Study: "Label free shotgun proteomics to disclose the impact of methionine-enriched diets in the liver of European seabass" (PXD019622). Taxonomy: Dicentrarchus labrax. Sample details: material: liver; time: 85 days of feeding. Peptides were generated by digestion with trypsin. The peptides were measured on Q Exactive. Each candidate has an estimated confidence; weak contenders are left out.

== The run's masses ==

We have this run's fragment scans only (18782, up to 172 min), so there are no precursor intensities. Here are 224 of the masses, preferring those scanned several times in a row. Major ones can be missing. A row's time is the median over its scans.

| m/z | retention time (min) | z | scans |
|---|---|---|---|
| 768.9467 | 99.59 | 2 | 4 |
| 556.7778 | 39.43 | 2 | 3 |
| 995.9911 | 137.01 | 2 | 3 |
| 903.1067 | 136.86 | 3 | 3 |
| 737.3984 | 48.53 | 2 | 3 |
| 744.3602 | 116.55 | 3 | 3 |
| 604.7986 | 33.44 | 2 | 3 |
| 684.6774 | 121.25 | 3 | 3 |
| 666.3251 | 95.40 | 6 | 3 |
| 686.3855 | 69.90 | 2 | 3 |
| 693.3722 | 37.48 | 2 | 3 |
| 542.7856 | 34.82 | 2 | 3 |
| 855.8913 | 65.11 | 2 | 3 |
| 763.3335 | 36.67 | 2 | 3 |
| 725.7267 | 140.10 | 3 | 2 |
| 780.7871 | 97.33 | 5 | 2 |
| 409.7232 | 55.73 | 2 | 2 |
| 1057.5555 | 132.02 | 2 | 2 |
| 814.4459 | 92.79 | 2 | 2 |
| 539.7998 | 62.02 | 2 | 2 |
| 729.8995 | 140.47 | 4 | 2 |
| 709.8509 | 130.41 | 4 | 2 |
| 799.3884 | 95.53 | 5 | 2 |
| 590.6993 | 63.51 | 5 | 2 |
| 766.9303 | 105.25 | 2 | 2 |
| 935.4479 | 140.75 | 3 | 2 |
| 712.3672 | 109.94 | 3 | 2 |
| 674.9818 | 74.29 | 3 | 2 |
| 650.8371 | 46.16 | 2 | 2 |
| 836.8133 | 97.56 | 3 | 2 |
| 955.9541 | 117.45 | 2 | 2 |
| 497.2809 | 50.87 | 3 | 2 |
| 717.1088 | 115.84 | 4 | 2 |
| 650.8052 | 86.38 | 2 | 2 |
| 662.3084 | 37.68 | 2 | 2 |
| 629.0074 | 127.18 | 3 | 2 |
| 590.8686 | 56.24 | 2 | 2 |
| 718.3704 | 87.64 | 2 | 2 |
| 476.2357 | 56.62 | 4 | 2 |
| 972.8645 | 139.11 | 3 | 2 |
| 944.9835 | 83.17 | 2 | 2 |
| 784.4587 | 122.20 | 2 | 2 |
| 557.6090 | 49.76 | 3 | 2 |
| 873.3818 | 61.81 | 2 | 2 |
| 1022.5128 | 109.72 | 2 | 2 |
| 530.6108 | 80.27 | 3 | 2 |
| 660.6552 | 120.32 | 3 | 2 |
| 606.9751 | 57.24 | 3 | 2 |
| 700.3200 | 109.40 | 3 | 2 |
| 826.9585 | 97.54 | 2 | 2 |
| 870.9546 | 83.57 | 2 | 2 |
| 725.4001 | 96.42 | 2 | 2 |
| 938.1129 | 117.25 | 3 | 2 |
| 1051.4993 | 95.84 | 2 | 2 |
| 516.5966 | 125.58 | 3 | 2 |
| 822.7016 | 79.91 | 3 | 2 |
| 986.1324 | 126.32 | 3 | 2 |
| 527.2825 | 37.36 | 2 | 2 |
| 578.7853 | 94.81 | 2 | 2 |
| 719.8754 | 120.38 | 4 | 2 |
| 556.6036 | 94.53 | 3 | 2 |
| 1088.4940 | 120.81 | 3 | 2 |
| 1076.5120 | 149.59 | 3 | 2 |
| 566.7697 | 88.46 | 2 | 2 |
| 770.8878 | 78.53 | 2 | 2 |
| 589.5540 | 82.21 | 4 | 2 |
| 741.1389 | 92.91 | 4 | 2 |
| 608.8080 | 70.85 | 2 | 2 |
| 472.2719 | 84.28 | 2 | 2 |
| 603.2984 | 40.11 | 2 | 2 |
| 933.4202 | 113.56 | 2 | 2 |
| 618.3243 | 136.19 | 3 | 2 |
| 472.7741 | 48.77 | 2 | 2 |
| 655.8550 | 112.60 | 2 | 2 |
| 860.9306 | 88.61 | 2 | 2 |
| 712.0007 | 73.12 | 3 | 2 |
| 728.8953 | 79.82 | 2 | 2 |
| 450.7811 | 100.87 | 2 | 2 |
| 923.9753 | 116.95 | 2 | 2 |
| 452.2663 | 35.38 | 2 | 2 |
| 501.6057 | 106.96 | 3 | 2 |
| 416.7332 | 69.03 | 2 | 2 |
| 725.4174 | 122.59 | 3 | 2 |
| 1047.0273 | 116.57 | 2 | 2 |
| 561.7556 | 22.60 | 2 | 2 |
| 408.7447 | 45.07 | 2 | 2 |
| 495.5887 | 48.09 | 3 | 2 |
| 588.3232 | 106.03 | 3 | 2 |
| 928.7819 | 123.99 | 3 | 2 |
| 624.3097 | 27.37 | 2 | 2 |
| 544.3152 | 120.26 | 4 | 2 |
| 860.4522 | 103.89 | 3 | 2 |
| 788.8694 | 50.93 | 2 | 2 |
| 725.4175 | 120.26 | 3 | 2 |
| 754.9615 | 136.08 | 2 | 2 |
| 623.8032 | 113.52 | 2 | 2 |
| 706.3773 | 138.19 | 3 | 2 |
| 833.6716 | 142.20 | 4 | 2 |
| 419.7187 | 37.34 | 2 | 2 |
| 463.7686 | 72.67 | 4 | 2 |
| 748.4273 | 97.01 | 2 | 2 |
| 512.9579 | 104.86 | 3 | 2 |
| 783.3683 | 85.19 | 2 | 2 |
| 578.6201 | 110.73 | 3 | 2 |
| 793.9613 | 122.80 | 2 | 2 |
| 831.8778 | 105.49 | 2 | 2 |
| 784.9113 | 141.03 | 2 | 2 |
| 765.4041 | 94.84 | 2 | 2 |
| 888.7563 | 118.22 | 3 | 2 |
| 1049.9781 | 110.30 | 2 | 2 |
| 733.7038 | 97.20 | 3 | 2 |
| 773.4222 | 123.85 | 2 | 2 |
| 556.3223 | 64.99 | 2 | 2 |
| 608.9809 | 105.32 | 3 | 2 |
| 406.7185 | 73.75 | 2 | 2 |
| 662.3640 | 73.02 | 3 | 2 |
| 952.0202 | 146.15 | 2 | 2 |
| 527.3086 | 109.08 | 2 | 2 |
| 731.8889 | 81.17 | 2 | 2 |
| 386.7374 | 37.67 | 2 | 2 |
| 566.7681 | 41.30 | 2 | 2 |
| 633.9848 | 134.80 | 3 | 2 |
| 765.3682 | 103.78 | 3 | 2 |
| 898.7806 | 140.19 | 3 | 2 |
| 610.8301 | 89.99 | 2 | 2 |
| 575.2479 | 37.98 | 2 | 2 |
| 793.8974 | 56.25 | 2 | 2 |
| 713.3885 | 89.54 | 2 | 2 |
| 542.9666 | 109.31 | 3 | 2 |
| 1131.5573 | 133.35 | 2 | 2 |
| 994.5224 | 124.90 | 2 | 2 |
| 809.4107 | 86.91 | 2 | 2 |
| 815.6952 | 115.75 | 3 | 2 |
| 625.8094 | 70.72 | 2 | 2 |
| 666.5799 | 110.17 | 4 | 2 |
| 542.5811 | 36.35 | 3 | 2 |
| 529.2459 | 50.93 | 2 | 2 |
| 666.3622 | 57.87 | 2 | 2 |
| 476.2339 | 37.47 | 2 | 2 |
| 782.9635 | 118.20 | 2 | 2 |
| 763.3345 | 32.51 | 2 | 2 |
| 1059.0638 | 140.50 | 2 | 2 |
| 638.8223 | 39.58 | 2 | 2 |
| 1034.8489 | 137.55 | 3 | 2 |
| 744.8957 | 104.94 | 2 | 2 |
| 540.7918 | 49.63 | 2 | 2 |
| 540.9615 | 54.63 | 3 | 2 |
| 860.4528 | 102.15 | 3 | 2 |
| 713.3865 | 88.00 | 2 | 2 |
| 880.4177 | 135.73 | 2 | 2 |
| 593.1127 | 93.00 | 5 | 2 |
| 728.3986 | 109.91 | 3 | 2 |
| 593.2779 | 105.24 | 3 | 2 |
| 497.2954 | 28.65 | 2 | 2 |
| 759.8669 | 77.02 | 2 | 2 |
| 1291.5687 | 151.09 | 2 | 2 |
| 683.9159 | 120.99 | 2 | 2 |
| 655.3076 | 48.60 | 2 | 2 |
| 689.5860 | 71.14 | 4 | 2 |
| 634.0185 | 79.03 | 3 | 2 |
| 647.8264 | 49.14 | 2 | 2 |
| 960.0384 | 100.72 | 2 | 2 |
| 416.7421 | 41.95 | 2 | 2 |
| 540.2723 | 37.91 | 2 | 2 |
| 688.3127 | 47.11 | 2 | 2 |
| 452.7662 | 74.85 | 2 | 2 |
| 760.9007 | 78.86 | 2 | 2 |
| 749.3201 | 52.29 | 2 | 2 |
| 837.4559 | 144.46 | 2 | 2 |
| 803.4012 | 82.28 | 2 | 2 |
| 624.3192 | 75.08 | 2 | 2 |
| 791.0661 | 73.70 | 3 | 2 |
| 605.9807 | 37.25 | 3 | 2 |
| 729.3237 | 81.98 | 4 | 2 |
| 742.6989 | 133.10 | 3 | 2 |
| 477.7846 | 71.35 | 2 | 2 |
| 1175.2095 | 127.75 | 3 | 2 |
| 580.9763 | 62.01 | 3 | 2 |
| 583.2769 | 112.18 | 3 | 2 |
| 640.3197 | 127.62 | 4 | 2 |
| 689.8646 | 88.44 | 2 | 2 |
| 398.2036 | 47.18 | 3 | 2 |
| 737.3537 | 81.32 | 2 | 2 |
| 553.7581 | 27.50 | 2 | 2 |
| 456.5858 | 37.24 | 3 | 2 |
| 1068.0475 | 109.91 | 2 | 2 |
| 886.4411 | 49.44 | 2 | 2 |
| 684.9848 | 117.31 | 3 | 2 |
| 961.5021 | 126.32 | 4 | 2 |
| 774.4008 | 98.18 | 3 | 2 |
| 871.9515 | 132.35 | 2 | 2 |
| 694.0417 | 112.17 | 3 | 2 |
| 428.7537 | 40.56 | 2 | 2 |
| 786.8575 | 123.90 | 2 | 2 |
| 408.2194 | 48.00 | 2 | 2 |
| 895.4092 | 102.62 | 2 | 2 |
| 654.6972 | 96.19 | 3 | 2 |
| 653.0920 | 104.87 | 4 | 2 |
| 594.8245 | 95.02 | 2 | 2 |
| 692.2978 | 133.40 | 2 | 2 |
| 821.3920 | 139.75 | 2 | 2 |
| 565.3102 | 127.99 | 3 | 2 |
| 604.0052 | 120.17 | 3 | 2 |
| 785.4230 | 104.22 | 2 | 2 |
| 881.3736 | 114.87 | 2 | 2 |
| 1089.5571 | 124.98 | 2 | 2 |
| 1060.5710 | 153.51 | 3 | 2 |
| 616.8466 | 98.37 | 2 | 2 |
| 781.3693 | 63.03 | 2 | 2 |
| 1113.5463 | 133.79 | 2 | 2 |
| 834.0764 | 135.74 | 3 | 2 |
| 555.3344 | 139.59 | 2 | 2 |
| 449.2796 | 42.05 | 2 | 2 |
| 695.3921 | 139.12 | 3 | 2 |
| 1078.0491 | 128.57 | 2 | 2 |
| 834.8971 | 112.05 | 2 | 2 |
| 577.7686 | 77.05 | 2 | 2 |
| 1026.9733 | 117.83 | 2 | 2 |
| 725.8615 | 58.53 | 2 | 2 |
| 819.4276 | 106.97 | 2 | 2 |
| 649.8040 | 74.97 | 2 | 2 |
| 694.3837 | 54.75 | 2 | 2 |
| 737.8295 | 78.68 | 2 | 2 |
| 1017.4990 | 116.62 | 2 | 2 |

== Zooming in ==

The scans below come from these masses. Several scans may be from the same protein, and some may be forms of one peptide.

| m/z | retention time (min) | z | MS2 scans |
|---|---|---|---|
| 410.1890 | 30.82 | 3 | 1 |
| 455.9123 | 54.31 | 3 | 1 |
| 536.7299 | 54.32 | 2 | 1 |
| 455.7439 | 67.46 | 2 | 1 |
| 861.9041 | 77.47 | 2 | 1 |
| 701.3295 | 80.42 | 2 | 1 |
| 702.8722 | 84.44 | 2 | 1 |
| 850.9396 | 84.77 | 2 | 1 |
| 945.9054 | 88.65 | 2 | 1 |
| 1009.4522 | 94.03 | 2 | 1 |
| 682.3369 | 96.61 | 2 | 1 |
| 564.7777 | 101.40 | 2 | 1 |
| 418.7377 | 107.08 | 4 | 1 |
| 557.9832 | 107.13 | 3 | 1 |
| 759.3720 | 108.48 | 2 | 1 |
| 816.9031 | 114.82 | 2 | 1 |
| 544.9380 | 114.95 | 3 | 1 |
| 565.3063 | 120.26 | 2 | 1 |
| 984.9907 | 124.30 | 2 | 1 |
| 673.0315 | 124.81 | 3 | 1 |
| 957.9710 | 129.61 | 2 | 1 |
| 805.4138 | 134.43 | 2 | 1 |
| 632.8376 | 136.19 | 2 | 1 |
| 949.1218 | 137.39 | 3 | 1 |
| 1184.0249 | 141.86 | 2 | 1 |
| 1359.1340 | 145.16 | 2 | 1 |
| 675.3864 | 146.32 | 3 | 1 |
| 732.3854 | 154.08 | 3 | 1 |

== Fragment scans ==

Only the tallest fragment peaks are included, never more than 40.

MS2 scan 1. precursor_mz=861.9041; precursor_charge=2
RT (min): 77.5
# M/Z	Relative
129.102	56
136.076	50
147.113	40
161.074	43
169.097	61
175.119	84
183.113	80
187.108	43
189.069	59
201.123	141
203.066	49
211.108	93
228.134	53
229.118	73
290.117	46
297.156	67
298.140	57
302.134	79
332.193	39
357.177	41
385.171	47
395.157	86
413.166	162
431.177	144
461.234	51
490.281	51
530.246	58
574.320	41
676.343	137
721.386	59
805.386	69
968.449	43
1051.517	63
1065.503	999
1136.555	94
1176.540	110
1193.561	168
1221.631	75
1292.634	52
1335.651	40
Leading candidate: EVSDVQPYEGEMALR
Probability: 99%
Source protein: F-actin-capping protein subunit alpha (capza1b, A0A8C4H183)
Labelled peaks:
* 136.076 = immonium Y
* 169.097 = int. VS-H2O
* 175.119 = y1
* 187.108 = int. VS
* 201.123 = a2
* 203.066 = int. SD
* 211.108 = b2-H2O
* 228.134 = int. VQ
* 229.118 = b2
* 298.140 = b3-H2O
* 302.134 = int. VSD
* 413.166 = b4-H2O
* 431.177 = b4
* 490.281 = y4
* 530.246 = b5
* 676.343 = y6
* 805.386 = y7
* 968.449 = y8
* 1065.503 = y9
* 1176.540 = y10-NH3
* 1193.561 = y10
* 1292.634 = y11

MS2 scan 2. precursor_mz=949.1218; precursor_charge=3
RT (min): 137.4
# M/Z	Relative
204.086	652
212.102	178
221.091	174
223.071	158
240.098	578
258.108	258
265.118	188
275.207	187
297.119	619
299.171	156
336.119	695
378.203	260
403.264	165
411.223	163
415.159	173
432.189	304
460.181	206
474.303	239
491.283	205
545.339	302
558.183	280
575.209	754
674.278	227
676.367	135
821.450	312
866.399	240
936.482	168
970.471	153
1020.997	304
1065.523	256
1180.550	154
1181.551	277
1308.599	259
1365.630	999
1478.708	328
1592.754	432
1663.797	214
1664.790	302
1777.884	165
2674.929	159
Leading candidate: EQGYDVITYLANIGQDEDFEAAQKK
Probability: 99%
Source protein: Argininosuccinate synthase (ASS, A0A162BRL2)
Labelled peaks:
* 221.091 = int. GY
* 240.098 = b2-H2O
* 258.108 = b2
* 265.118 = int. TY
* 275.207 = y2
* 297.119 = b3-H2O
* 299.171 = int. LAN
* 336.119 = int. GYD
* 378.203 = int. ITY
* 403.264 = y3
* 411.223 = y7^2+
* 460.181 = b4-H2O
* 474.303 = y4
* 491.283 = int. ITYL
* 545.339 = y5
* 575.209 = b5-H2O
* 674.278 = b6-H2O
* 821.450 = y7
* 936.482 = y8
* 970.471 = y17^2+
* 1020.997 = y18^2+
* 1065.523 = y9
* 1180.550 = y10
* 1308.599 = y11
* 1365.630 = y12
* 1478.708 = y13
* 1592.754 = y14
* 1663.797 = y15
* 1664.790 = y15 isotope

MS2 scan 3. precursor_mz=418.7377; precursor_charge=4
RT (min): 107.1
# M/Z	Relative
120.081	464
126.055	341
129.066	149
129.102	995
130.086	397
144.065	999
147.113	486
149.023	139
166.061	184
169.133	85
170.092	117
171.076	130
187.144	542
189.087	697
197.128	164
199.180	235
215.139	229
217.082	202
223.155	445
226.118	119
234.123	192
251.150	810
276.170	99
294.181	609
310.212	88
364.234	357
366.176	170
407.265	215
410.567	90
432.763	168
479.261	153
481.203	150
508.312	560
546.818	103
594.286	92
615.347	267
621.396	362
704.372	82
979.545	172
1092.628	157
Leading candidate: DTILHIDDKLTLFK
Probability: 99%
Source protein: phosphoethanolamine N-methyltransferase (pmt, A0A8C4F0C1)
Labelled peaks:
* 120.081 = immonium F
* 129.102 = y1-H2O
* 130.086 = y1-NH3
* 147.113 = y1
* 187.144 = int. TI-CO
* 189.087 = a2
* 197.128 = int. TI-H2O
* 215.139 = int. TI
* 217.082 = b2
* 223.155 = int. LH-CO
* 251.150 = int. LH
* 276.170 = y2-H2O
* 294.181 = y2
* 364.234 = int. ILH
* 366.176 = int. HID
* 407.265 = y3
* 410.567 = y10^3+
* 432.763 = y7^2+
* 479.261 = int. LHID
* 481.203 = int. HIDD
* 508.312 = y4
* 546.818 = y9^2+
* 615.347 = y10^2+
* 621.396 = y5
* 979.545 = y8
* 1092.628 = y9

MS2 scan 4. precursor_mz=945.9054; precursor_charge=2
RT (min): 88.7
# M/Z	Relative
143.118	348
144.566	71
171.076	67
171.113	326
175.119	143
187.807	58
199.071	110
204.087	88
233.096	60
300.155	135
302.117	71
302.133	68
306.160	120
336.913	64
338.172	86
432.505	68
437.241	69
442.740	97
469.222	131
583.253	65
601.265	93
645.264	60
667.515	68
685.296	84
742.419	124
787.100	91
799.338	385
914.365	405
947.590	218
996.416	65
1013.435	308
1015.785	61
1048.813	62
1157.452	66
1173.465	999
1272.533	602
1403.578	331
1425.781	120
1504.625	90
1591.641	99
Leading candidate: GLESTMVC(+57.02)VDNSEYMR
Probability: 99%
Source protein: 26S proteasome non-ATPase regulatory subunit 4 (A0A8C4FFD8)
Labelled peaks:
* 143.118 = a2
* 171.113 = b2
* 175.119 = y1
* 233.096 = int. TM
* 300.155 = b3
* 306.160 = y2
* 469.222 = y3
* 601.265 = b6-H2O
* 685.296 = y5
* 799.338 = y6
* 914.365 = y7
* 996.416 = y8-NH3
* 1013.435 = y8
* 1173.465 = y9
* 1272.533 = y10
* 1403.578 = y11
* 1504.625 = y12
* 1591.641 = y13

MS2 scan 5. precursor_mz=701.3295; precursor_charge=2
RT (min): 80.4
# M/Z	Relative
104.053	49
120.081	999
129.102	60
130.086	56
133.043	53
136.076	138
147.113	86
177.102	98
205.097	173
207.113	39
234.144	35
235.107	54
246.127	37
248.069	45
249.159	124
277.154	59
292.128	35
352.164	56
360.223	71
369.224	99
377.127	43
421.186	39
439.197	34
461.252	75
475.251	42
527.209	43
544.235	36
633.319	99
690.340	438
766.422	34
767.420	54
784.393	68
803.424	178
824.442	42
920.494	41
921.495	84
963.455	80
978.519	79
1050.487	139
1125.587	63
Leading candidate: FGFSC(+57.02)LGGTDNVK
Probability: 99%
Source protein: Prostaglandin E synthase 3 (LOC127376792, A0A8P4G2U4)
Labelled peaks:
* 120.081 = immonium F
* 129.102 = y1-H2O
* 130.086 = y1-NH3
* 133.043 = immonium C(cam)
* 147.113 = y1
* 177.102 = a2
* 205.097 = b2
* 207.113 = int. FS-CO
* 235.107 = int. FS
* 248.069 = int. SC(+57.02)
* 292.128 = int. GFS
* 352.164 = b3
* 360.223 = y3
* 421.186 = b4-H2O
* 439.197 = b4
* 475.251 = y4
* 633.319 = y6
* 690.340 = y7
* 803.424 = y8
* 963.455 = y9
* 1050.487 = y10

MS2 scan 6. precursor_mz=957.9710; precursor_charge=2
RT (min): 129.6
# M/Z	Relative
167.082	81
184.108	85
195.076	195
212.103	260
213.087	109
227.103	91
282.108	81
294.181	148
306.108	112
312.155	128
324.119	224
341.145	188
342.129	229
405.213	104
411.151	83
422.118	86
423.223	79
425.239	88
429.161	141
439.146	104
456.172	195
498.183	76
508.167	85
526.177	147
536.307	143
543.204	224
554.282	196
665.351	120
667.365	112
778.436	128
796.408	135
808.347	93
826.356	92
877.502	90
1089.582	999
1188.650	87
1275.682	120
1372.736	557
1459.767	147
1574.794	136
Leading candidate: NPEDSPSVPDVLEIEFK
Probability: 99%
Source protein: Argininosuccinate synthase (ASS, A0A162BRL2)
Labelled peaks:
* 184.108 = a2
* 195.076 = b2-NH3
* 212.103 = b2
* 213.087 = int. PD
* 227.103 = int. PE
* 294.181 = y2
* 312.155 = int. VPD
* 324.119 = b3-NH3
* 341.145 = b3
* 342.129 = int. PED
* 405.213 = y3-H2O
* 423.223 = y3
* 425.239 = int. PDVL
* 429.161 = int. PEDS
* 439.146 = b4-NH3
* 456.172 = b4
* 526.177 = b5-NH3
* 536.307 = y4
* 543.204 = b5
* 554.282 = int. PDVLE
* 665.351 = y5
* 667.365 = int. PDVLEI
* 778.436 = y6
* 808.347 = b8-H2O
* 826.356 = b8
* 877.502 = y7
* 1089.582 = y9
* 1188.650 = y10
* 1275.682 = y11
* 1372.736 = y12
* 1459.767 = y13
* 1574.794 = y14

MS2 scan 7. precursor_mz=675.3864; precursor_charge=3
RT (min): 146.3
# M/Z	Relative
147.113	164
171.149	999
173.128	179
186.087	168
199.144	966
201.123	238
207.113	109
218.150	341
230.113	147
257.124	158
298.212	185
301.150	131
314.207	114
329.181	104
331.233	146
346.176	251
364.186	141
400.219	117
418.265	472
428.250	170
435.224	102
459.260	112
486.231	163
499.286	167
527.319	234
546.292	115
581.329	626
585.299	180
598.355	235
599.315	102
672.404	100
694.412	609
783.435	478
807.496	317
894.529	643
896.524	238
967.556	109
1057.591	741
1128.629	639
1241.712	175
Leading candidate: VVVTGAAGQIAYSLLYSIAK
Probability: 99%
Source protein: Malate dehydrogenase (LOC127355049, A0A8C4E2L8)
Labelled peaks:
* 147.113 = y1
* 171.149 = a2
* 186.087 = int. GQ
* 199.144 = b2
* 201.123 = y2-NH3
* 218.150 = y2
* 230.113 = int. TGA
* 257.124 = int. AGQ
* 298.212 = b3
* 301.150 = int. TGAA
* 314.207 = y3-NH3
* 329.181 = int. VTGA
* 331.233 = y3
* 346.176 = int. YSL-H2O
* 364.186 = int. YSL
* 418.265 = y4
* 435.224 = int. IAYS
* 527.319 = b6
* 581.329 = y5
* 598.355 = b7
* 694.412 = y6
* 783.435 = b9
* 807.496 = y7
* 894.529 = y8
* 896.524 = b10
* 967.556 = b11
* 1057.591 = y9
* 1128.629 = y10
* 1241.712 = y11

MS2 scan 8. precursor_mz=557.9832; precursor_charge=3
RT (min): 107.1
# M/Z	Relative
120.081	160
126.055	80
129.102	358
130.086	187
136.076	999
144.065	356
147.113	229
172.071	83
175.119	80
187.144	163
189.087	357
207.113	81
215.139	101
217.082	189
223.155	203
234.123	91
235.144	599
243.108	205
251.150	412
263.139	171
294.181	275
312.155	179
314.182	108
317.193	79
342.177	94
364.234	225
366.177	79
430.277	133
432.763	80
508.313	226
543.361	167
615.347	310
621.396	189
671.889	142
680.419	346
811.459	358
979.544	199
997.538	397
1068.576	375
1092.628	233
Same neutral mass as scan 3, at another charge and at about the same time. Shared peaks include scan 3's y1, y2, y4, y5, y7^2+, y8, y9 and y10^2+.
Leading candidate: DTILHIDDKLTLFK
Probability: 99%
Source protein: phosphoethanolamine N-methyltransferase (pmt, A0A8C4F0C1)
Labelled peaks:
* 120.081 = immonium F
* 129.102 = y1-H2O
* 130.086 = y1-NH3
* 147.113 = y1
* 189.087 = a2
* 217.082 = b2
* 294.181 = y2
* 312.155 = b3-H2O
* 364.234 = int. ILH
* 366.177 = int. HID
* 432.763 = y7^2+
* 508.313 = y4
* 615.347 = y10^2+
* 621.396 = y5
* 671.889 = y11^2+
* 979.544 = y8
* 1092.628 = y9
Likely co-fragmented peptide: VYAGNVAWMHLLAAR, 3+, precursor 557.96. Ions: y1 175.119, b2 263.139, y3 317.193, y4 430.277, y5 543.361, y6 680.419, y7 811.459, y8 997.538, y9 1068.576

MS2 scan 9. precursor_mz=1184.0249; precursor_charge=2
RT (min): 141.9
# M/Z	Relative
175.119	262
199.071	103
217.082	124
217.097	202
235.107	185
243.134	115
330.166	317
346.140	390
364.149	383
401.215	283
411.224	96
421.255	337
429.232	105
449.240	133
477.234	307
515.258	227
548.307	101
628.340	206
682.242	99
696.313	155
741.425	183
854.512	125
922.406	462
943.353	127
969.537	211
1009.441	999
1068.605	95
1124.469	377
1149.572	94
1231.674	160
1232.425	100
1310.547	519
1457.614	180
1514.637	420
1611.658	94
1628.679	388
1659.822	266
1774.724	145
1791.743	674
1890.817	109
Leading candidate: FSELVYNGFWDSPEC(+57.02)DFVR
Probability: 99%
Source protein: Argininosuccinate synthase (ASS, A0A162BRL2)
Labelled peaks:
* 175.119 = y1
* 199.071 = int. SE-H2O
* 217.082 = int. SE
* 217.097 = b2-H2O
* 235.107 = b2
* 243.134 = int. EL
* 330.166 = int. SEL
* 346.140 = b3-H2O
* 364.149 = b3
* 421.255 = y3
* 429.232 = int. SELV
* 449.240 = a4
* 477.234 = b4
* 696.313 = y5
* 922.406 = y7
* 1009.441 = y8
* 1124.469 = y9
* 1310.547 = y10
* 1457.614 = y11
* 1514.637 = y12
* 1611.658 = y13-NH3
* 1628.679 = y13
* 1774.724 = y14-NH3
* 1791.743 = y14
* 1890.817 = y15

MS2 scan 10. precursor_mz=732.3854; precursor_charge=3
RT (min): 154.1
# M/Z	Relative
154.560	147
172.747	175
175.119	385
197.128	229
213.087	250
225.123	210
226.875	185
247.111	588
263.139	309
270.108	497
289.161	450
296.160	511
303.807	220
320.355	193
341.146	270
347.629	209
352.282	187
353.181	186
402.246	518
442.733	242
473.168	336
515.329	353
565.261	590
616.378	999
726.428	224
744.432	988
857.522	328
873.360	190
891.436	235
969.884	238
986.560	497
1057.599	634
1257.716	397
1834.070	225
Leading candidate: (-17.03)-QLAGPDMEISLAELQTILNR
Probability: 99%
Source protein: Calpain-1 catalytic subunit (capn1, A0A8C4HFM4)
Labelled peaks:
* 175.119 = y1
* 197.128 = a2
* 213.087 = int. PD
* 225.123 = b2
* 270.108 = int. GPD
* 289.161 = y2
* 296.160 = b3
* 341.146 = int. AGPD
* 353.181 = b4
* 402.246 = y3
* 473.168 = int. PDME
* 515.329 = y4
* 565.261 = b6
* 616.378 = y5
* 726.428 = y6-H2O
* 744.432 = y6
* 857.522 = y7
* 986.560 = y8
* 1057.599 = y9
* 1257.716 = y11

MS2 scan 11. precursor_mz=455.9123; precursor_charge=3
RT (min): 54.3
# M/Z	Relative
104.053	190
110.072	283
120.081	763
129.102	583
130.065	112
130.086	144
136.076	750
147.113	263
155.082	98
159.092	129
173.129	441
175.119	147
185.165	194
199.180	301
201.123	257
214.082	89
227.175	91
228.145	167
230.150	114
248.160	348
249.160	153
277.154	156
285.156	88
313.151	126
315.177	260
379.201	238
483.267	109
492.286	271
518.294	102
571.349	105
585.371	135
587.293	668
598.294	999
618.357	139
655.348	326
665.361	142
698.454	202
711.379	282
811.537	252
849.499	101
Leading candidate: SRAPADLYLMTK
Probability: 99%
Source protein: Argininosuccinate synthase (ASS, A0A162BRL2)
Labelled peaks:
* 104.053 = immonium M
* 129.102 = y1-H2O
* 130.086 = y1-NH3
* 136.076 = immonium Y
* 147.113 = y1
* 228.145 = int. RA
* 230.150 = y2-H2O
* 248.160 = y2
* 249.160 = int. LY-CO
* 277.154 = int. LY
* 315.177 = b3
* 379.201 = y3
* 483.267 = b5
* 492.286 = y4
* 598.294 = b6
* 655.348 = y5
* 711.379 = b7

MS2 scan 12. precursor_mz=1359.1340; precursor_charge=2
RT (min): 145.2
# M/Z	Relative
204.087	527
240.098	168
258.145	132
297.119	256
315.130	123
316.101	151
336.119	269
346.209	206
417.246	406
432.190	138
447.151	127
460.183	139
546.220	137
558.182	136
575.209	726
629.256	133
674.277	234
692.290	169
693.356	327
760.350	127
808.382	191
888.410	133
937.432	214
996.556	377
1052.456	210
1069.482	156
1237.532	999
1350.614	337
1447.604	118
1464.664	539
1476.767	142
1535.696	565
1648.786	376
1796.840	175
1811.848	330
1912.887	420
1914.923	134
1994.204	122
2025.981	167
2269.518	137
Compared with scan 2, this peptide measures about 128.09 Da lighter. Shifted by that mass: scan 2's y4 to 346.209 (y3 here), y5 to 417.246 (y4 here), y7 to 693.356 (y6 here), y8 to 808.382 (y7 here), y9 to 937.432 (y8 here).
Leading candidate: EQGYDVITYLANIGQDEDFEAAQK
Probability: 99%
Source protein: Argininosuccinate synthase (ASS, A0A162BRL2)
Labelled peaks:
* 240.098 = b2-H2O
* 258.145 = y2-NH3
* 297.119 = b3-H2O
* 315.130 = b3
* 336.119 = int. GYD
* 346.209 = y3
* 417.246 = y4
* 460.183 = b4-H2O
* 575.209 = b5-H2O
* 674.277 = b6-H2O
* 692.290 = b6
* 693.356 = y6
* 808.382 = y7
* 888.410 = b8-H2O
* 937.432 = y8
* 1052.456 = y9
* 1069.482 = b9
* 1237.532 = y11
* 1350.614 = y12
* 1464.664 = y13
* 1535.696 = y14
* 1648.786 = y15
* 1811.848 = y16
* 1912.887 = y17
* 2025.981 = y18

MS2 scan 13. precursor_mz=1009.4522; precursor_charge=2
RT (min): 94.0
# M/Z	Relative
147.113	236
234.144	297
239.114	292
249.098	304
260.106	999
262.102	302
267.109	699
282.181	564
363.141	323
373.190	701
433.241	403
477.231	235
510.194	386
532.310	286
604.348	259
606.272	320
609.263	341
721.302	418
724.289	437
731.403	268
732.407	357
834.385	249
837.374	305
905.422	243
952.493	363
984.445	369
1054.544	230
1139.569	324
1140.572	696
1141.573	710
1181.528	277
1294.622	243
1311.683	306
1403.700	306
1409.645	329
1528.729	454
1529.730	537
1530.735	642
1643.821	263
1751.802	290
Leading candidate: HENEVDLFEAIDENESK
Probability: 99%
Source protein: Prostaglandin E synthase 3 (LOC127376792, A0A8P4G2U4)
Labelled peaks:
* 147.113 = y1
* 234.144 = y2
* 239.114 = a2
* 249.098 = b2-H2O
* 267.109 = b2
* 363.141 = b3-H2O
* 477.231 = y4
* 510.194 = b4
* 606.272 = y5
* 609.263 = b5
* 721.302 = y6
* 724.289 = b6
* 834.385 = y7
* 837.374 = b7
* 905.422 = y8
* 984.445 = b8
* 1181.528 = y10
* 1294.622 = y11
* 1409.645 = y12
* 1751.802 = y15

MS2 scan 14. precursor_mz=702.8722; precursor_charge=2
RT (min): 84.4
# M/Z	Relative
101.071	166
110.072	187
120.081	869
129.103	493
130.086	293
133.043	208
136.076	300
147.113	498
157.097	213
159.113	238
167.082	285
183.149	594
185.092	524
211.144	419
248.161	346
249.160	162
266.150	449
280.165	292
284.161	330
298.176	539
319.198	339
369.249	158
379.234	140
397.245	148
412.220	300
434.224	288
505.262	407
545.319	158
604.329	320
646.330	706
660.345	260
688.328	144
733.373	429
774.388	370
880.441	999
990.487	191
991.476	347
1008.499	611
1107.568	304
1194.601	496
Leading candidate: LPSVQFEVADATK
Probability: 99%
Source protein: phosphoethanolamine N-methyltransferase (pmt, A0A8C4F0C1)
Labelled peaks:
* 101.071 = immonium Q
* 120.081 = immonium F
* 129.103 = y1-H2O
* 130.086 = y1-NH3
* 147.113 = y1
* 157.097 = int. PS-CO
* 167.082 = int. PS-H2O
* 183.149 = a2
* 185.092 = int. PS
* 211.144 = b2
* 248.161 = y2
* 266.150 = int. PSV-H2O
* 280.165 = b3-H2O
* 284.161 = int. PSV
* 298.176 = b3
* 319.198 = y3
* 369.249 = a4
* 379.234 = b4-H2O
* 397.245 = b4
* 412.220 = int. PSVQ
* 434.224 = y4
* 505.262 = y5
* 604.329 = y6
* 646.330 = y12^2+
* 688.328 = int. PSVQFE
* 733.373 = y7
* 880.441 = y8
* 990.487 = y9-H2O
* 991.476 = y9-NH3
* 1008.499 = y9
* 1107.568 = y10
* 1194.601 = y11

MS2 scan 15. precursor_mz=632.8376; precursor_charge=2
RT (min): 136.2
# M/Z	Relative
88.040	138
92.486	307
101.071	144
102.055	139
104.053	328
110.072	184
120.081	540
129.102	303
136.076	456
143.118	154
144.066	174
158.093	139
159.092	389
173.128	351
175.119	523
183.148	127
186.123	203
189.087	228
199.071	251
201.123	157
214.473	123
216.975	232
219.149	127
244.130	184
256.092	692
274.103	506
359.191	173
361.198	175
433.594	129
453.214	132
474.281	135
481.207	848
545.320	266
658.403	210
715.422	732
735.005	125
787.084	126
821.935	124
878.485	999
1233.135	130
Leading candidate: DTGLYGLALWR
Probability: 99%
Source protein: Family with sequence similarity 234 member A (fam234a, A0A8P4KQP0)
Labelled peaks:
* 88.040 = a1
* 136.076 = immonium Y
* 158.093 = y1-NH3
* 159.092 = immonium W
* 175.119 = y1
* 189.087 = a2
* 199.071 = b2-H2O
* 256.092 = b3-H2O
* 274.103 = b3
* 361.198 = y2
* 474.281 = y3
* 545.320 = y4
* 658.403 = y5
* 715.422 = y6
* 878.485 = y7

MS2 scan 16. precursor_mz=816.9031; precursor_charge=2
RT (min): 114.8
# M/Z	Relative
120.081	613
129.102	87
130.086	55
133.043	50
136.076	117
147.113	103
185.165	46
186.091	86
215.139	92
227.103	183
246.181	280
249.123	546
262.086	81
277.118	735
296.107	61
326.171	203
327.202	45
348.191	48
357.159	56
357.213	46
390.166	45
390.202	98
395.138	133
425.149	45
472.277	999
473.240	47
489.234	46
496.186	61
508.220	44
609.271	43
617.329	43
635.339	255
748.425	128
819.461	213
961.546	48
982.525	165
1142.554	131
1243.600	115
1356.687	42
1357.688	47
Leading candidate: FELTC(+57.02)YALYPEVK
Probability: 99%
Source protein: Argininosuccinate synthase (ASS, A0A162BRL2)
Labelled peaks:
* 120.081 = immonium F
* 129.102 = y1-H2O
* 130.086 = y1-NH3
* 133.043 = immonium C(cam)
* 136.076 = immonium Y
* 147.113 = y1
* 215.139 = int. LT
* 227.103 = int. PE
* 246.181 = y2
* 249.123 = a2
* 262.086 = int. TC(+57.02)
* 277.118 = b2
* 326.171 = int. PEV
* 348.191 = int. YAL
* 357.213 = y3-H2O
* 390.166 = int. YPE
* 390.202 = b3
* 395.138 = int. C(+57.02)YA
* 425.149 = int. TC(+57.02)Y
* 472.277 = y4
* 473.240 = b4-H2O
* 489.234 = int. YPEV
* 496.186 = int. TC(+57.02)YA
* 508.220 = int. C(+57.02)YAL
* 617.329 = y5-H2O
* 635.339 = y5
* 748.425 = y6
* 819.461 = y7
* 982.525 = y8
* 1142.554 = y9
* 1243.600 = y10
* 1356.687 = y11
* 1357.688 = y11 isotope

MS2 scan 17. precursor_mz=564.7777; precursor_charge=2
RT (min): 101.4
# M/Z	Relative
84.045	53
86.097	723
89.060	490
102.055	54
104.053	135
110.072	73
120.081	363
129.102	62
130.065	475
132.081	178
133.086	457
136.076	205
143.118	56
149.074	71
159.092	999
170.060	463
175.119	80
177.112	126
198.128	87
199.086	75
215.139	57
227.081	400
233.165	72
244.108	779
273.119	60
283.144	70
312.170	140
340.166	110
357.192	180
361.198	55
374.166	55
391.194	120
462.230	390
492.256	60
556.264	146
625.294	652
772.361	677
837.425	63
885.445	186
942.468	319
Leading candidate: WGLFYATRD
Probability: 99%
Source protein: phosphoethanolamine N-methyltransferase (pmt, A0A8C4F0C1)
Labelled peaks:
* 86.097 = immonium L/I
* 120.081 = immonium F
* 136.076 = immonium Y
* 159.092 = immonium W
* 244.108 = b2
* 273.119 = y2-NH3
* 357.192 = b3
* 374.166 = y3-NH3
* 391.194 = y3
* 462.230 = y4
* 492.256 = int. YATR
* 556.264 = parent-NH3^2+
* 625.294 = y5
* 772.361 = y6
* 885.445 = y7
* 942.468 = y8

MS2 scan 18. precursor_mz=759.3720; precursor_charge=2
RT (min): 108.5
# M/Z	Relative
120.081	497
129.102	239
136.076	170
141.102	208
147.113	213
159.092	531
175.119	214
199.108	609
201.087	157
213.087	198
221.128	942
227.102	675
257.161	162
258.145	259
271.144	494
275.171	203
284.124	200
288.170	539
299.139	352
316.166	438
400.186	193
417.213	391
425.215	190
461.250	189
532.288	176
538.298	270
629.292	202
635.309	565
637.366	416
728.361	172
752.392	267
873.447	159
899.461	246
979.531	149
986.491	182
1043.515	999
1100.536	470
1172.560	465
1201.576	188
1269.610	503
Leading candidate: TFPEGSFDVIYSR
Probability: 90%
Source protein: phosphoethanolamine N-methyltransferase (pmt, A0A8C4F0C1)
Labelled peaks:
* 120.081 = immonium F
* 136.076 = immonium Y
* 175.119 = y1
* 199.108 = int. PE-CO
* 221.128 = a2
* 227.102 = int. PE
* 284.124 = int. PEG
* 425.215 = y3
* 538.298 = y4
* 635.309 = y11^2+
* 637.366 = y5
* 752.392 = y6
* 899.461 = y7
* 986.491 = y8
* 1043.515 = y9
* 1172.560 = y10
* 1269.610 = y11

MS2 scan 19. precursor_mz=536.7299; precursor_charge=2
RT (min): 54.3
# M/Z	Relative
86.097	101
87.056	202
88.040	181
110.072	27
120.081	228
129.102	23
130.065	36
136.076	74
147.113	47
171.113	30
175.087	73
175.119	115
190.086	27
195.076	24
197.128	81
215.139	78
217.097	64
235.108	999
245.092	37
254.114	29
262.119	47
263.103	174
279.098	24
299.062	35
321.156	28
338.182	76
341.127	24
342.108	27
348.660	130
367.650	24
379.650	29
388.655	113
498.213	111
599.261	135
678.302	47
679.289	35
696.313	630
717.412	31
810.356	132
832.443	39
Leading candidate: DFNPTC(+57.02)YR
Probability: 99%
Source protein: phosphoethanolamine N-methyltransferase (pmt, A0A8C4F0C1)
Labelled peaks:
* 87.056 = immonium N
* 88.040 = a1
* 120.081 = immonium F
* 136.076 = immonium Y
* 175.119 = y1
* 235.108 = a2
* 245.092 = b2-H2O
* 262.119 = int. FN
* 263.103 = b2
* 321.156 = y2-NH3
* 338.182 = y2
* 348.660 = y5^2+
* 498.213 = y3
* 599.261 = y4
* 678.302 = y5-H2O
* 679.289 = y5-NH3
* 696.313 = y5
* 810.356 = y6

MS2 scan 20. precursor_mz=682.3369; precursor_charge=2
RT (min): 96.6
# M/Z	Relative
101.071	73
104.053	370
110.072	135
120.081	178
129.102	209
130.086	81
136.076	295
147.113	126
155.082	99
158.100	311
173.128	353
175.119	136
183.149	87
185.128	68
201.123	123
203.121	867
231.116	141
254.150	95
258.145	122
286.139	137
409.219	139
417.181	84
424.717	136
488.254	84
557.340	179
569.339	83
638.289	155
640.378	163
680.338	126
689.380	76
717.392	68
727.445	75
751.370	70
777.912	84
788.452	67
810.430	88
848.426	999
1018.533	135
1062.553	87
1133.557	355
Leading candidate: MVDGLPINDFSR
Probability: 99%
Source protein: Malate dehydrogenase (LOC127355049, A0A8C4E2L8)
Labelled peaks:
* 104.053 = immonium M
* 120.081 = immonium F
* 175.119 = y1
* 203.121 = a2
* 231.116 = b2
* 286.139 = int. DGL
* 409.219 = y3
* 424.717 = y7^2+
* 638.289 = y5
* 751.370 = y6
* 848.426 = y7
* 1018.533 = y9
* 1133.557 = y10

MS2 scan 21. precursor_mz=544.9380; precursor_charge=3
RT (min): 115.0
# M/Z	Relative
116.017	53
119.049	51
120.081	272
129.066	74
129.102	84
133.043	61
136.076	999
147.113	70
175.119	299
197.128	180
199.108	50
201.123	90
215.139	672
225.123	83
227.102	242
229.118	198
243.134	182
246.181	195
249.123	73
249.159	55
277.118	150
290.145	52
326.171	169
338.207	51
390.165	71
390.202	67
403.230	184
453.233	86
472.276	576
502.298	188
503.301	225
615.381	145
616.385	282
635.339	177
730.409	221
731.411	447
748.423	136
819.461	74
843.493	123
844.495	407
Same neutral mass as scan 16, in a different charge state and at about the same time. The peaks in common include scan 16's b2, b3, y1, y2, y4, y5, y6 and y7.
Leading candidate: FELTC(+57.02)YALYPEVK
Probability: 99%
Source protein: Argininosuccinate synthase (ASS, A0A162BRL2)
Labelled peaks:
* 120.081 = immonium F
* 129.102 = y1-H2O
* 133.043 = immonium C(cam)
* 136.076 = immonium Y
* 147.113 = y1
* 197.128 = int. LT-H2O
* 199.108 = int. PE-CO
* 201.123 = int. EV-CO
* 215.139 = int. LT
* 225.123 = int. EL-H2O
* 227.102 = int. PE
* 229.118 = int. EV
* 243.134 = int. EL
* 246.181 = y2
* 249.123 = a2
* 277.118 = b2
* 326.171 = int. PEV
* 390.165 = int. YPE
* 390.202 = b3
* 472.276 = y4
* 635.339 = y5
* 730.409 = y6-H2O
* 748.423 = y6
* 819.461 = y7

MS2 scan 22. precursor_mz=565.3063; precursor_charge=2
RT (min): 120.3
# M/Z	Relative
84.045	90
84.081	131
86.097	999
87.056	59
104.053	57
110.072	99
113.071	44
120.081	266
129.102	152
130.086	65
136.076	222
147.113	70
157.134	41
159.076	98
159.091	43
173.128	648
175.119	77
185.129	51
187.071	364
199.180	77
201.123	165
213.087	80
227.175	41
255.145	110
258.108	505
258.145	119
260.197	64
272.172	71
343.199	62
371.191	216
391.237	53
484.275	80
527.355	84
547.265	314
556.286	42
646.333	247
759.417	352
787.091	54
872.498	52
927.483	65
Leading candidate: DAAILVGSMPR
Probability: 99%
Source protein: Malate dehydrogenase (LOC127355049, A0A8C4E2L8)
Labelled peaks:
* 86.097 = immonium L/I
* 104.053 = immonium M
* 157.134 = int. AI-CO
* 159.076 = a2
* 175.119 = y1
* 185.129 = int. AI
* 187.071 = b2
* 199.180 = int. IL-CO
* 227.175 = int. IL
* 255.145 = y2-NH3
* 258.108 = b3
* 272.172 = y2
* 343.199 = a4
* 371.191 = b4
* 484.275 = b5
* 547.265 = y5
* 646.333 = y6
* 759.417 = y7
* 872.498 = y8

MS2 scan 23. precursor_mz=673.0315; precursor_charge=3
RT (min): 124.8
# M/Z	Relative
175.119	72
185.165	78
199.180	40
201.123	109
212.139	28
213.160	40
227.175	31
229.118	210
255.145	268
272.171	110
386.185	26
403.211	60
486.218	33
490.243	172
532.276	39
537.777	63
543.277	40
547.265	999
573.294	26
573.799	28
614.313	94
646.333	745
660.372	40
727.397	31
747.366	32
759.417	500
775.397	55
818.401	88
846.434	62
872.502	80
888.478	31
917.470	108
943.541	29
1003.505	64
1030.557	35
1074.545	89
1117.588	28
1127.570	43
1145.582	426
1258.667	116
Relative to scan 22, this peptide measures about 887.47 Da heavier. The peaks in common include scan 22's y1, y2, y5, y6, y7 and y8. Shifted by that mass: that scan's b2 to 1074.545 (b10 here), b3 to 1145.582 (b11 here), b4 to 1258.667 (b12 here).
Leading candidate: VEVGFKDIDAAILVGSMPR
Probability: 99%
Source protein: Malate dehydrogenase (LOC127355049, A0A8C4E2L8)
Labelled peaks:
* 175.119 = y1
* 185.165 = int. LV-CO
* 199.180 = int. IL-CO
* 201.123 = a2
* 213.160 = int. LV
* 227.175 = int. IL
* 229.118 = b2
* 255.145 = y2-NH3
* 272.171 = y2
* 386.185 = y3-NH3
* 403.211 = y3
* 490.243 = y4
* 532.276 = b5
* 537.777 = b10^2+
* 547.265 = y5
* 573.294 = b11^2+
* 573.799 = b11^2+ isotope
* 646.333 = y6
* 660.372 = b6
* 727.397 = b14-NH3^2+
* 759.417 = y7
* 775.397 = b7
* 872.502 = y8
* 888.478 = b8
* 943.541 = y9
* 1003.505 = b9
* 1074.545 = b10
* 1117.588 = a11
* 1127.570 = b11-H2O
* 1145.582 = b11
* 1258.667 = b12

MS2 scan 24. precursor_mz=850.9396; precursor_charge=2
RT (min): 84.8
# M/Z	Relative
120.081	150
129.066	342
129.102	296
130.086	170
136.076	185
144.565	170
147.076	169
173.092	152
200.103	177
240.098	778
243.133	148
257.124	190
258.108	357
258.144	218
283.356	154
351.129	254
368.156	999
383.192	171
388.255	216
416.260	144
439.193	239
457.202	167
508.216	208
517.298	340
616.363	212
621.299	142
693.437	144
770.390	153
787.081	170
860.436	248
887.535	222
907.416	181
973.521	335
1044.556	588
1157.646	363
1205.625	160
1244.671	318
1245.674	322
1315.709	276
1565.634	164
Leading candidate: EQQASLALEDVELQK
Probability: 99%
Source protein: Golgin A4 (golga4, A0A8C4GN50)
Labelled peaks:
* 129.102 = y1-H2O
* 130.086 = y1-NH3
* 200.103 = int. QA
* 240.098 = b2-H2O
* 243.133 = int. LE
* 257.124 = int. QQ
* 258.108 = b2
* 258.144 = y2-NH3
* 368.156 = b3-H2O
* 388.255 = y3
* 439.193 = b4-H2O
* 457.202 = b4
* 517.298 = y4
* 616.363 = y5
* 860.436 = y7
* 973.521 = y8
* 1044.556 = y9
* 1157.646 = y10
* 1244.671 = y11
* 1245.674 = y11 isotope
* 1315.709 = y12

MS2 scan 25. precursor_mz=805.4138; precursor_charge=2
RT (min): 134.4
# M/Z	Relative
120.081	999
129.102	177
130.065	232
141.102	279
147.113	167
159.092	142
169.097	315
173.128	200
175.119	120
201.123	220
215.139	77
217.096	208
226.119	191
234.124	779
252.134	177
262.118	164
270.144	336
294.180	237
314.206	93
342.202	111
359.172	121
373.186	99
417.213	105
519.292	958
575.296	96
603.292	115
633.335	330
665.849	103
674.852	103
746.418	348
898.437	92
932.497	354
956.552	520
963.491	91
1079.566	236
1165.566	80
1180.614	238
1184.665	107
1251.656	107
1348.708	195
Leading candidate: NFPATFWLNPQFK
Probability: 99%
Source protein: Calpain-1 catalytic subunit (capn1, A0A8C4HFM4)
Labelled peaks:
* 120.081 = immonium F
* 129.102 = y1-H2O
* 141.102 = int. PA-CO
* 147.113 = y1
* 159.092 = immonium W
* 169.097 = int. PA
* 226.119 = int. PQ
* 234.124 = a2
* 252.134 = int. PAT-H2O
* 262.118 = b2
* 270.144 = int. PAT
* 294.180 = y2
* 359.172 = b3
* 373.186 = int. PQF
* 417.213 = int. FPAT
* 519.292 = y4
* 603.292 = int. PATFW
* 633.335 = y5
* 665.849 = y11-H2O^2+
* 674.852 = y11^2+
* 746.418 = y6
* 932.497 = y7
* 1079.566 = y8
* 1180.614 = y9
* 1251.656 = y10
* 1348.708 = y11

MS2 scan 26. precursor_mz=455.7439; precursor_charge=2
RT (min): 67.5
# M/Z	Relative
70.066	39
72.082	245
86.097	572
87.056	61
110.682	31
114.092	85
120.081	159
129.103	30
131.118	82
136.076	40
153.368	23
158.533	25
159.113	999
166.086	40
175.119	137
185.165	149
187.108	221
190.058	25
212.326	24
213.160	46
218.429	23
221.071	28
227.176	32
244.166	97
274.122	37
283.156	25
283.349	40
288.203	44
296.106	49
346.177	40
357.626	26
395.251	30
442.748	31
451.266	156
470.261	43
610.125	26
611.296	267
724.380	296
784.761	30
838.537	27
Leading candidate: SVLC(+57.02)YLR
Probability: 99%
Source protein: Prostaglandin E synthase 3 (LOC127376792, A0A8P4G2U4)
Labelled peaks:
* 72.082 = immonium V
* 86.097 = immonium L/I
* 136.076 = immonium Y
* 159.113 = a2
* 175.119 = y1
* 185.165 = int. VL-CO
* 187.108 = b2
* 213.160 = int. VL
* 274.122 = int. LC(+57.02)
* 288.203 = y2
* 451.266 = y3
* 611.296 = y4
* 724.380 = y5

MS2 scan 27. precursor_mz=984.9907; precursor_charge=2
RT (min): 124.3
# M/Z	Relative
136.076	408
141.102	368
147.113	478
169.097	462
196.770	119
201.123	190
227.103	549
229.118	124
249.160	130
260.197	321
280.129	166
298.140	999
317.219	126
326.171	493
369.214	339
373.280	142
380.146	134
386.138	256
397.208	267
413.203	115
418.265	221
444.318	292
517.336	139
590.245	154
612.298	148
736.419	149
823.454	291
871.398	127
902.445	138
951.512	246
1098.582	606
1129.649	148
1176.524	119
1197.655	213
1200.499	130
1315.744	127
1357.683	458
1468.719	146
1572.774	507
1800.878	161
Leading candidate: APEVSQC(+57.02)VFQSYEAILK
Probability: 99%
Source protein: AP complex subunit beta (ap1b1, A0A8C4IGX0)
Labelled peaks:
* 136.076 = immonium Y
* 141.102 = a2
* 147.113 = y1
* 169.097 = b2
* 201.123 = int. EV-CO
* 227.103 = int. PE
* 229.118 = int. EV
* 260.197 = y2
* 280.129 = b3-H2O
* 298.140 = b3
* 326.171 = int. PEV
* 369.214 = a4
* 373.280 = y3
* 380.146 = int. SYE
* 397.208 = b4
* 413.203 = int. PEVS
* 444.318 = y4
* 612.298 = b6
* 736.419 = y6
* 823.454 = y7
* 871.398 = b8
* 951.512 = y8
* 1098.582 = y9
* 1197.655 = y10
* 1357.683 = y11
* 1468.719 = y12-NH3
* 1572.774 = y13
* 1800.878 = y15
Likely co-fragmented peptide: QTAPIHAEAPEFTDMSVEQEILVTGIK, 3+, precursor 985.49. Ions: y3 317.219, y4 418.265, y5 517.336, y10 1129.649, y12 1315.744

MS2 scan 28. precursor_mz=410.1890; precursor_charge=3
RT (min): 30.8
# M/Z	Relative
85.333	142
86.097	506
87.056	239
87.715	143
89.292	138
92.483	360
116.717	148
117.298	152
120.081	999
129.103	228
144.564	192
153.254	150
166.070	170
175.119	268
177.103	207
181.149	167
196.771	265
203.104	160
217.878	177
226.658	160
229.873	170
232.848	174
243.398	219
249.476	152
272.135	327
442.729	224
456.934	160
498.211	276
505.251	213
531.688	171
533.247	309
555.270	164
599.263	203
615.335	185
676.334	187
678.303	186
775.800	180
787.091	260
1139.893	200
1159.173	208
Relative to scan 19, this peptide measures about 156.10 Da heavier. Shared peaks include scan 19's y1, y3 and y4.
Leading candidate: RDFNPTC(+57.02)YR
Probability: 99%
Source protein: phosphoethanolamine N-methyltransferase (pmt, A0A8C4F0C1)
Labelled peaks:
* 87.056 = immonium N
* 120.081 = immonium F
* 175.119 = y1
* 272.135 = b2
* 498.211 = y3
* 505.251 = a4
* 533.247 = b4
* 599.263 = y4
* 678.303 = y5-H2O

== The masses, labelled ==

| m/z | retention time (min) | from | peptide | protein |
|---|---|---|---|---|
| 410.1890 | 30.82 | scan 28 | RDFNPTC(+57.02)YR | pmt |
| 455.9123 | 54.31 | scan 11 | SRAPADLYLMTK | ASS |
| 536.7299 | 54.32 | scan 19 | DFNPTC(+57.02)YR | pmt |
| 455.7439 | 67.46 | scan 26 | SVLC(+57.02)YLR | Prostaglandin E synthase 3 (A0A8P4G2U4) |
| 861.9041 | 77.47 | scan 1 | EVSDVQPYEGEMALR | capza1b |
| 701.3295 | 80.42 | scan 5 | FGFSC(+57.02)LGGTDNVK | Prostaglandin E synthase 3 (A0A8P4G2U4) |
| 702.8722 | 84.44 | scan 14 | LPSVQFEVADATK | pmt |
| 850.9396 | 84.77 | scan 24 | EQQASLALEDVELQK | golga4 |
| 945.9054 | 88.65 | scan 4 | GLESTMVC(+57.02)VDNSEYMR | 26S proteasome non-ATPase regulatory subunit 4 (A0A8C4FFD8) |
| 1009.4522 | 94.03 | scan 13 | HENEVDLFEAIDENESK | Prostaglandin E synthase 3 (A0A8P4G2U4) |
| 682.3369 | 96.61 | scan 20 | MVDGLPINDFSR | Malate dehydrogenase (A0A8C4E2L8) |
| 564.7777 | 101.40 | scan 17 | WGLFYATRD | pmt |
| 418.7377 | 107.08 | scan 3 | DTILHIDDKLTLFK | pmt |
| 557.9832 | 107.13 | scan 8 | DTILHIDDKLTLFK | pmt |
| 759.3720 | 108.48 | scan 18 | TFPEGSFDVIYSR | pmt |
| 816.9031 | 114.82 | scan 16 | FELTC(+57.02)YALYPEVK | ASS |
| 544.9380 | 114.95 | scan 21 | FELTC(+57.02)YALYPEVK | ASS |
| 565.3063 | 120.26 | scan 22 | DAAILVGSMPR | Malate dehydrogenase (A0A8C4E2L8) |
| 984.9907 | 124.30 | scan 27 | APEVSQC(+57.02)VFQSYEAILK | ap1b1 |
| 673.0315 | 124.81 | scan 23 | VEVGFKDIDAAILVGSMPR | Malate dehydrogenase (A0A8C4E2L8) |
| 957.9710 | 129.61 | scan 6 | NPEDSPSVPDVLEIEFK | ASS |
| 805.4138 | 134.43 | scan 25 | NFPATFWLNPQFK | capn1 |
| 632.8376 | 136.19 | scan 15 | DTGLYGLALWR | fam234a |
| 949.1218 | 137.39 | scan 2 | EQGYDVITYLANIGQDEDFEAAQKK | ASS |
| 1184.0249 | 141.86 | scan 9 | FSELVYNGFWDSPEC(+57.02)DFVR | ASS |
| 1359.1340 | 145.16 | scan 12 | EQGYDVITYLANIGQDEDFEAAQK | ASS |
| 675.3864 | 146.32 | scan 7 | VVVTGAAGQIAYSLLYSIAK | Malate dehydrogenase (A0A8C4E2L8) |
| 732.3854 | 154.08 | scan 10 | (-17.03)-QLAGPDMEISLAELQTILNR | capn1 |

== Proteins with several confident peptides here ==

- Scans 2, 6, 9, 11, 12, 16 and 21: 6 peptides of Argininosuccinate synthase (ASS, A0A162BRL2). These scans cover residues 26-50, 128-140, 200-228 and 317-335 of its 413 residues.
- Scans 3, 8, 14, 17, 18, 19 and 28: 6 peptides of phosphoethanolamine N-methyltransferase (pmt, A0A8C4F0C1). These scans cover residues 167-175, 334-346, 348-374 and 488-496 of its 496 residues.
- Scans 5, 13 and 26: 3 peptides of Prostaglandin E synthase 3 (LOC127376792, A0A8P4G2U4). These scans cover residues 36-65 and 72-78 of its 157 residues.
- Scans 7, 20, 22 and 23: 4 peptides of Malate dehydrogenase (LOC127355049, A0A8C4E2L8). These scans cover residues 25-44, 92-110 and 317-328 of its 351 residues.
- Scans 10 and 25: 2 peptides of Calpain-1 catalytic subunit (capn1, A0A8C4HFM4). These scans cover residues 382-394 and 546-565 of its 748 residues.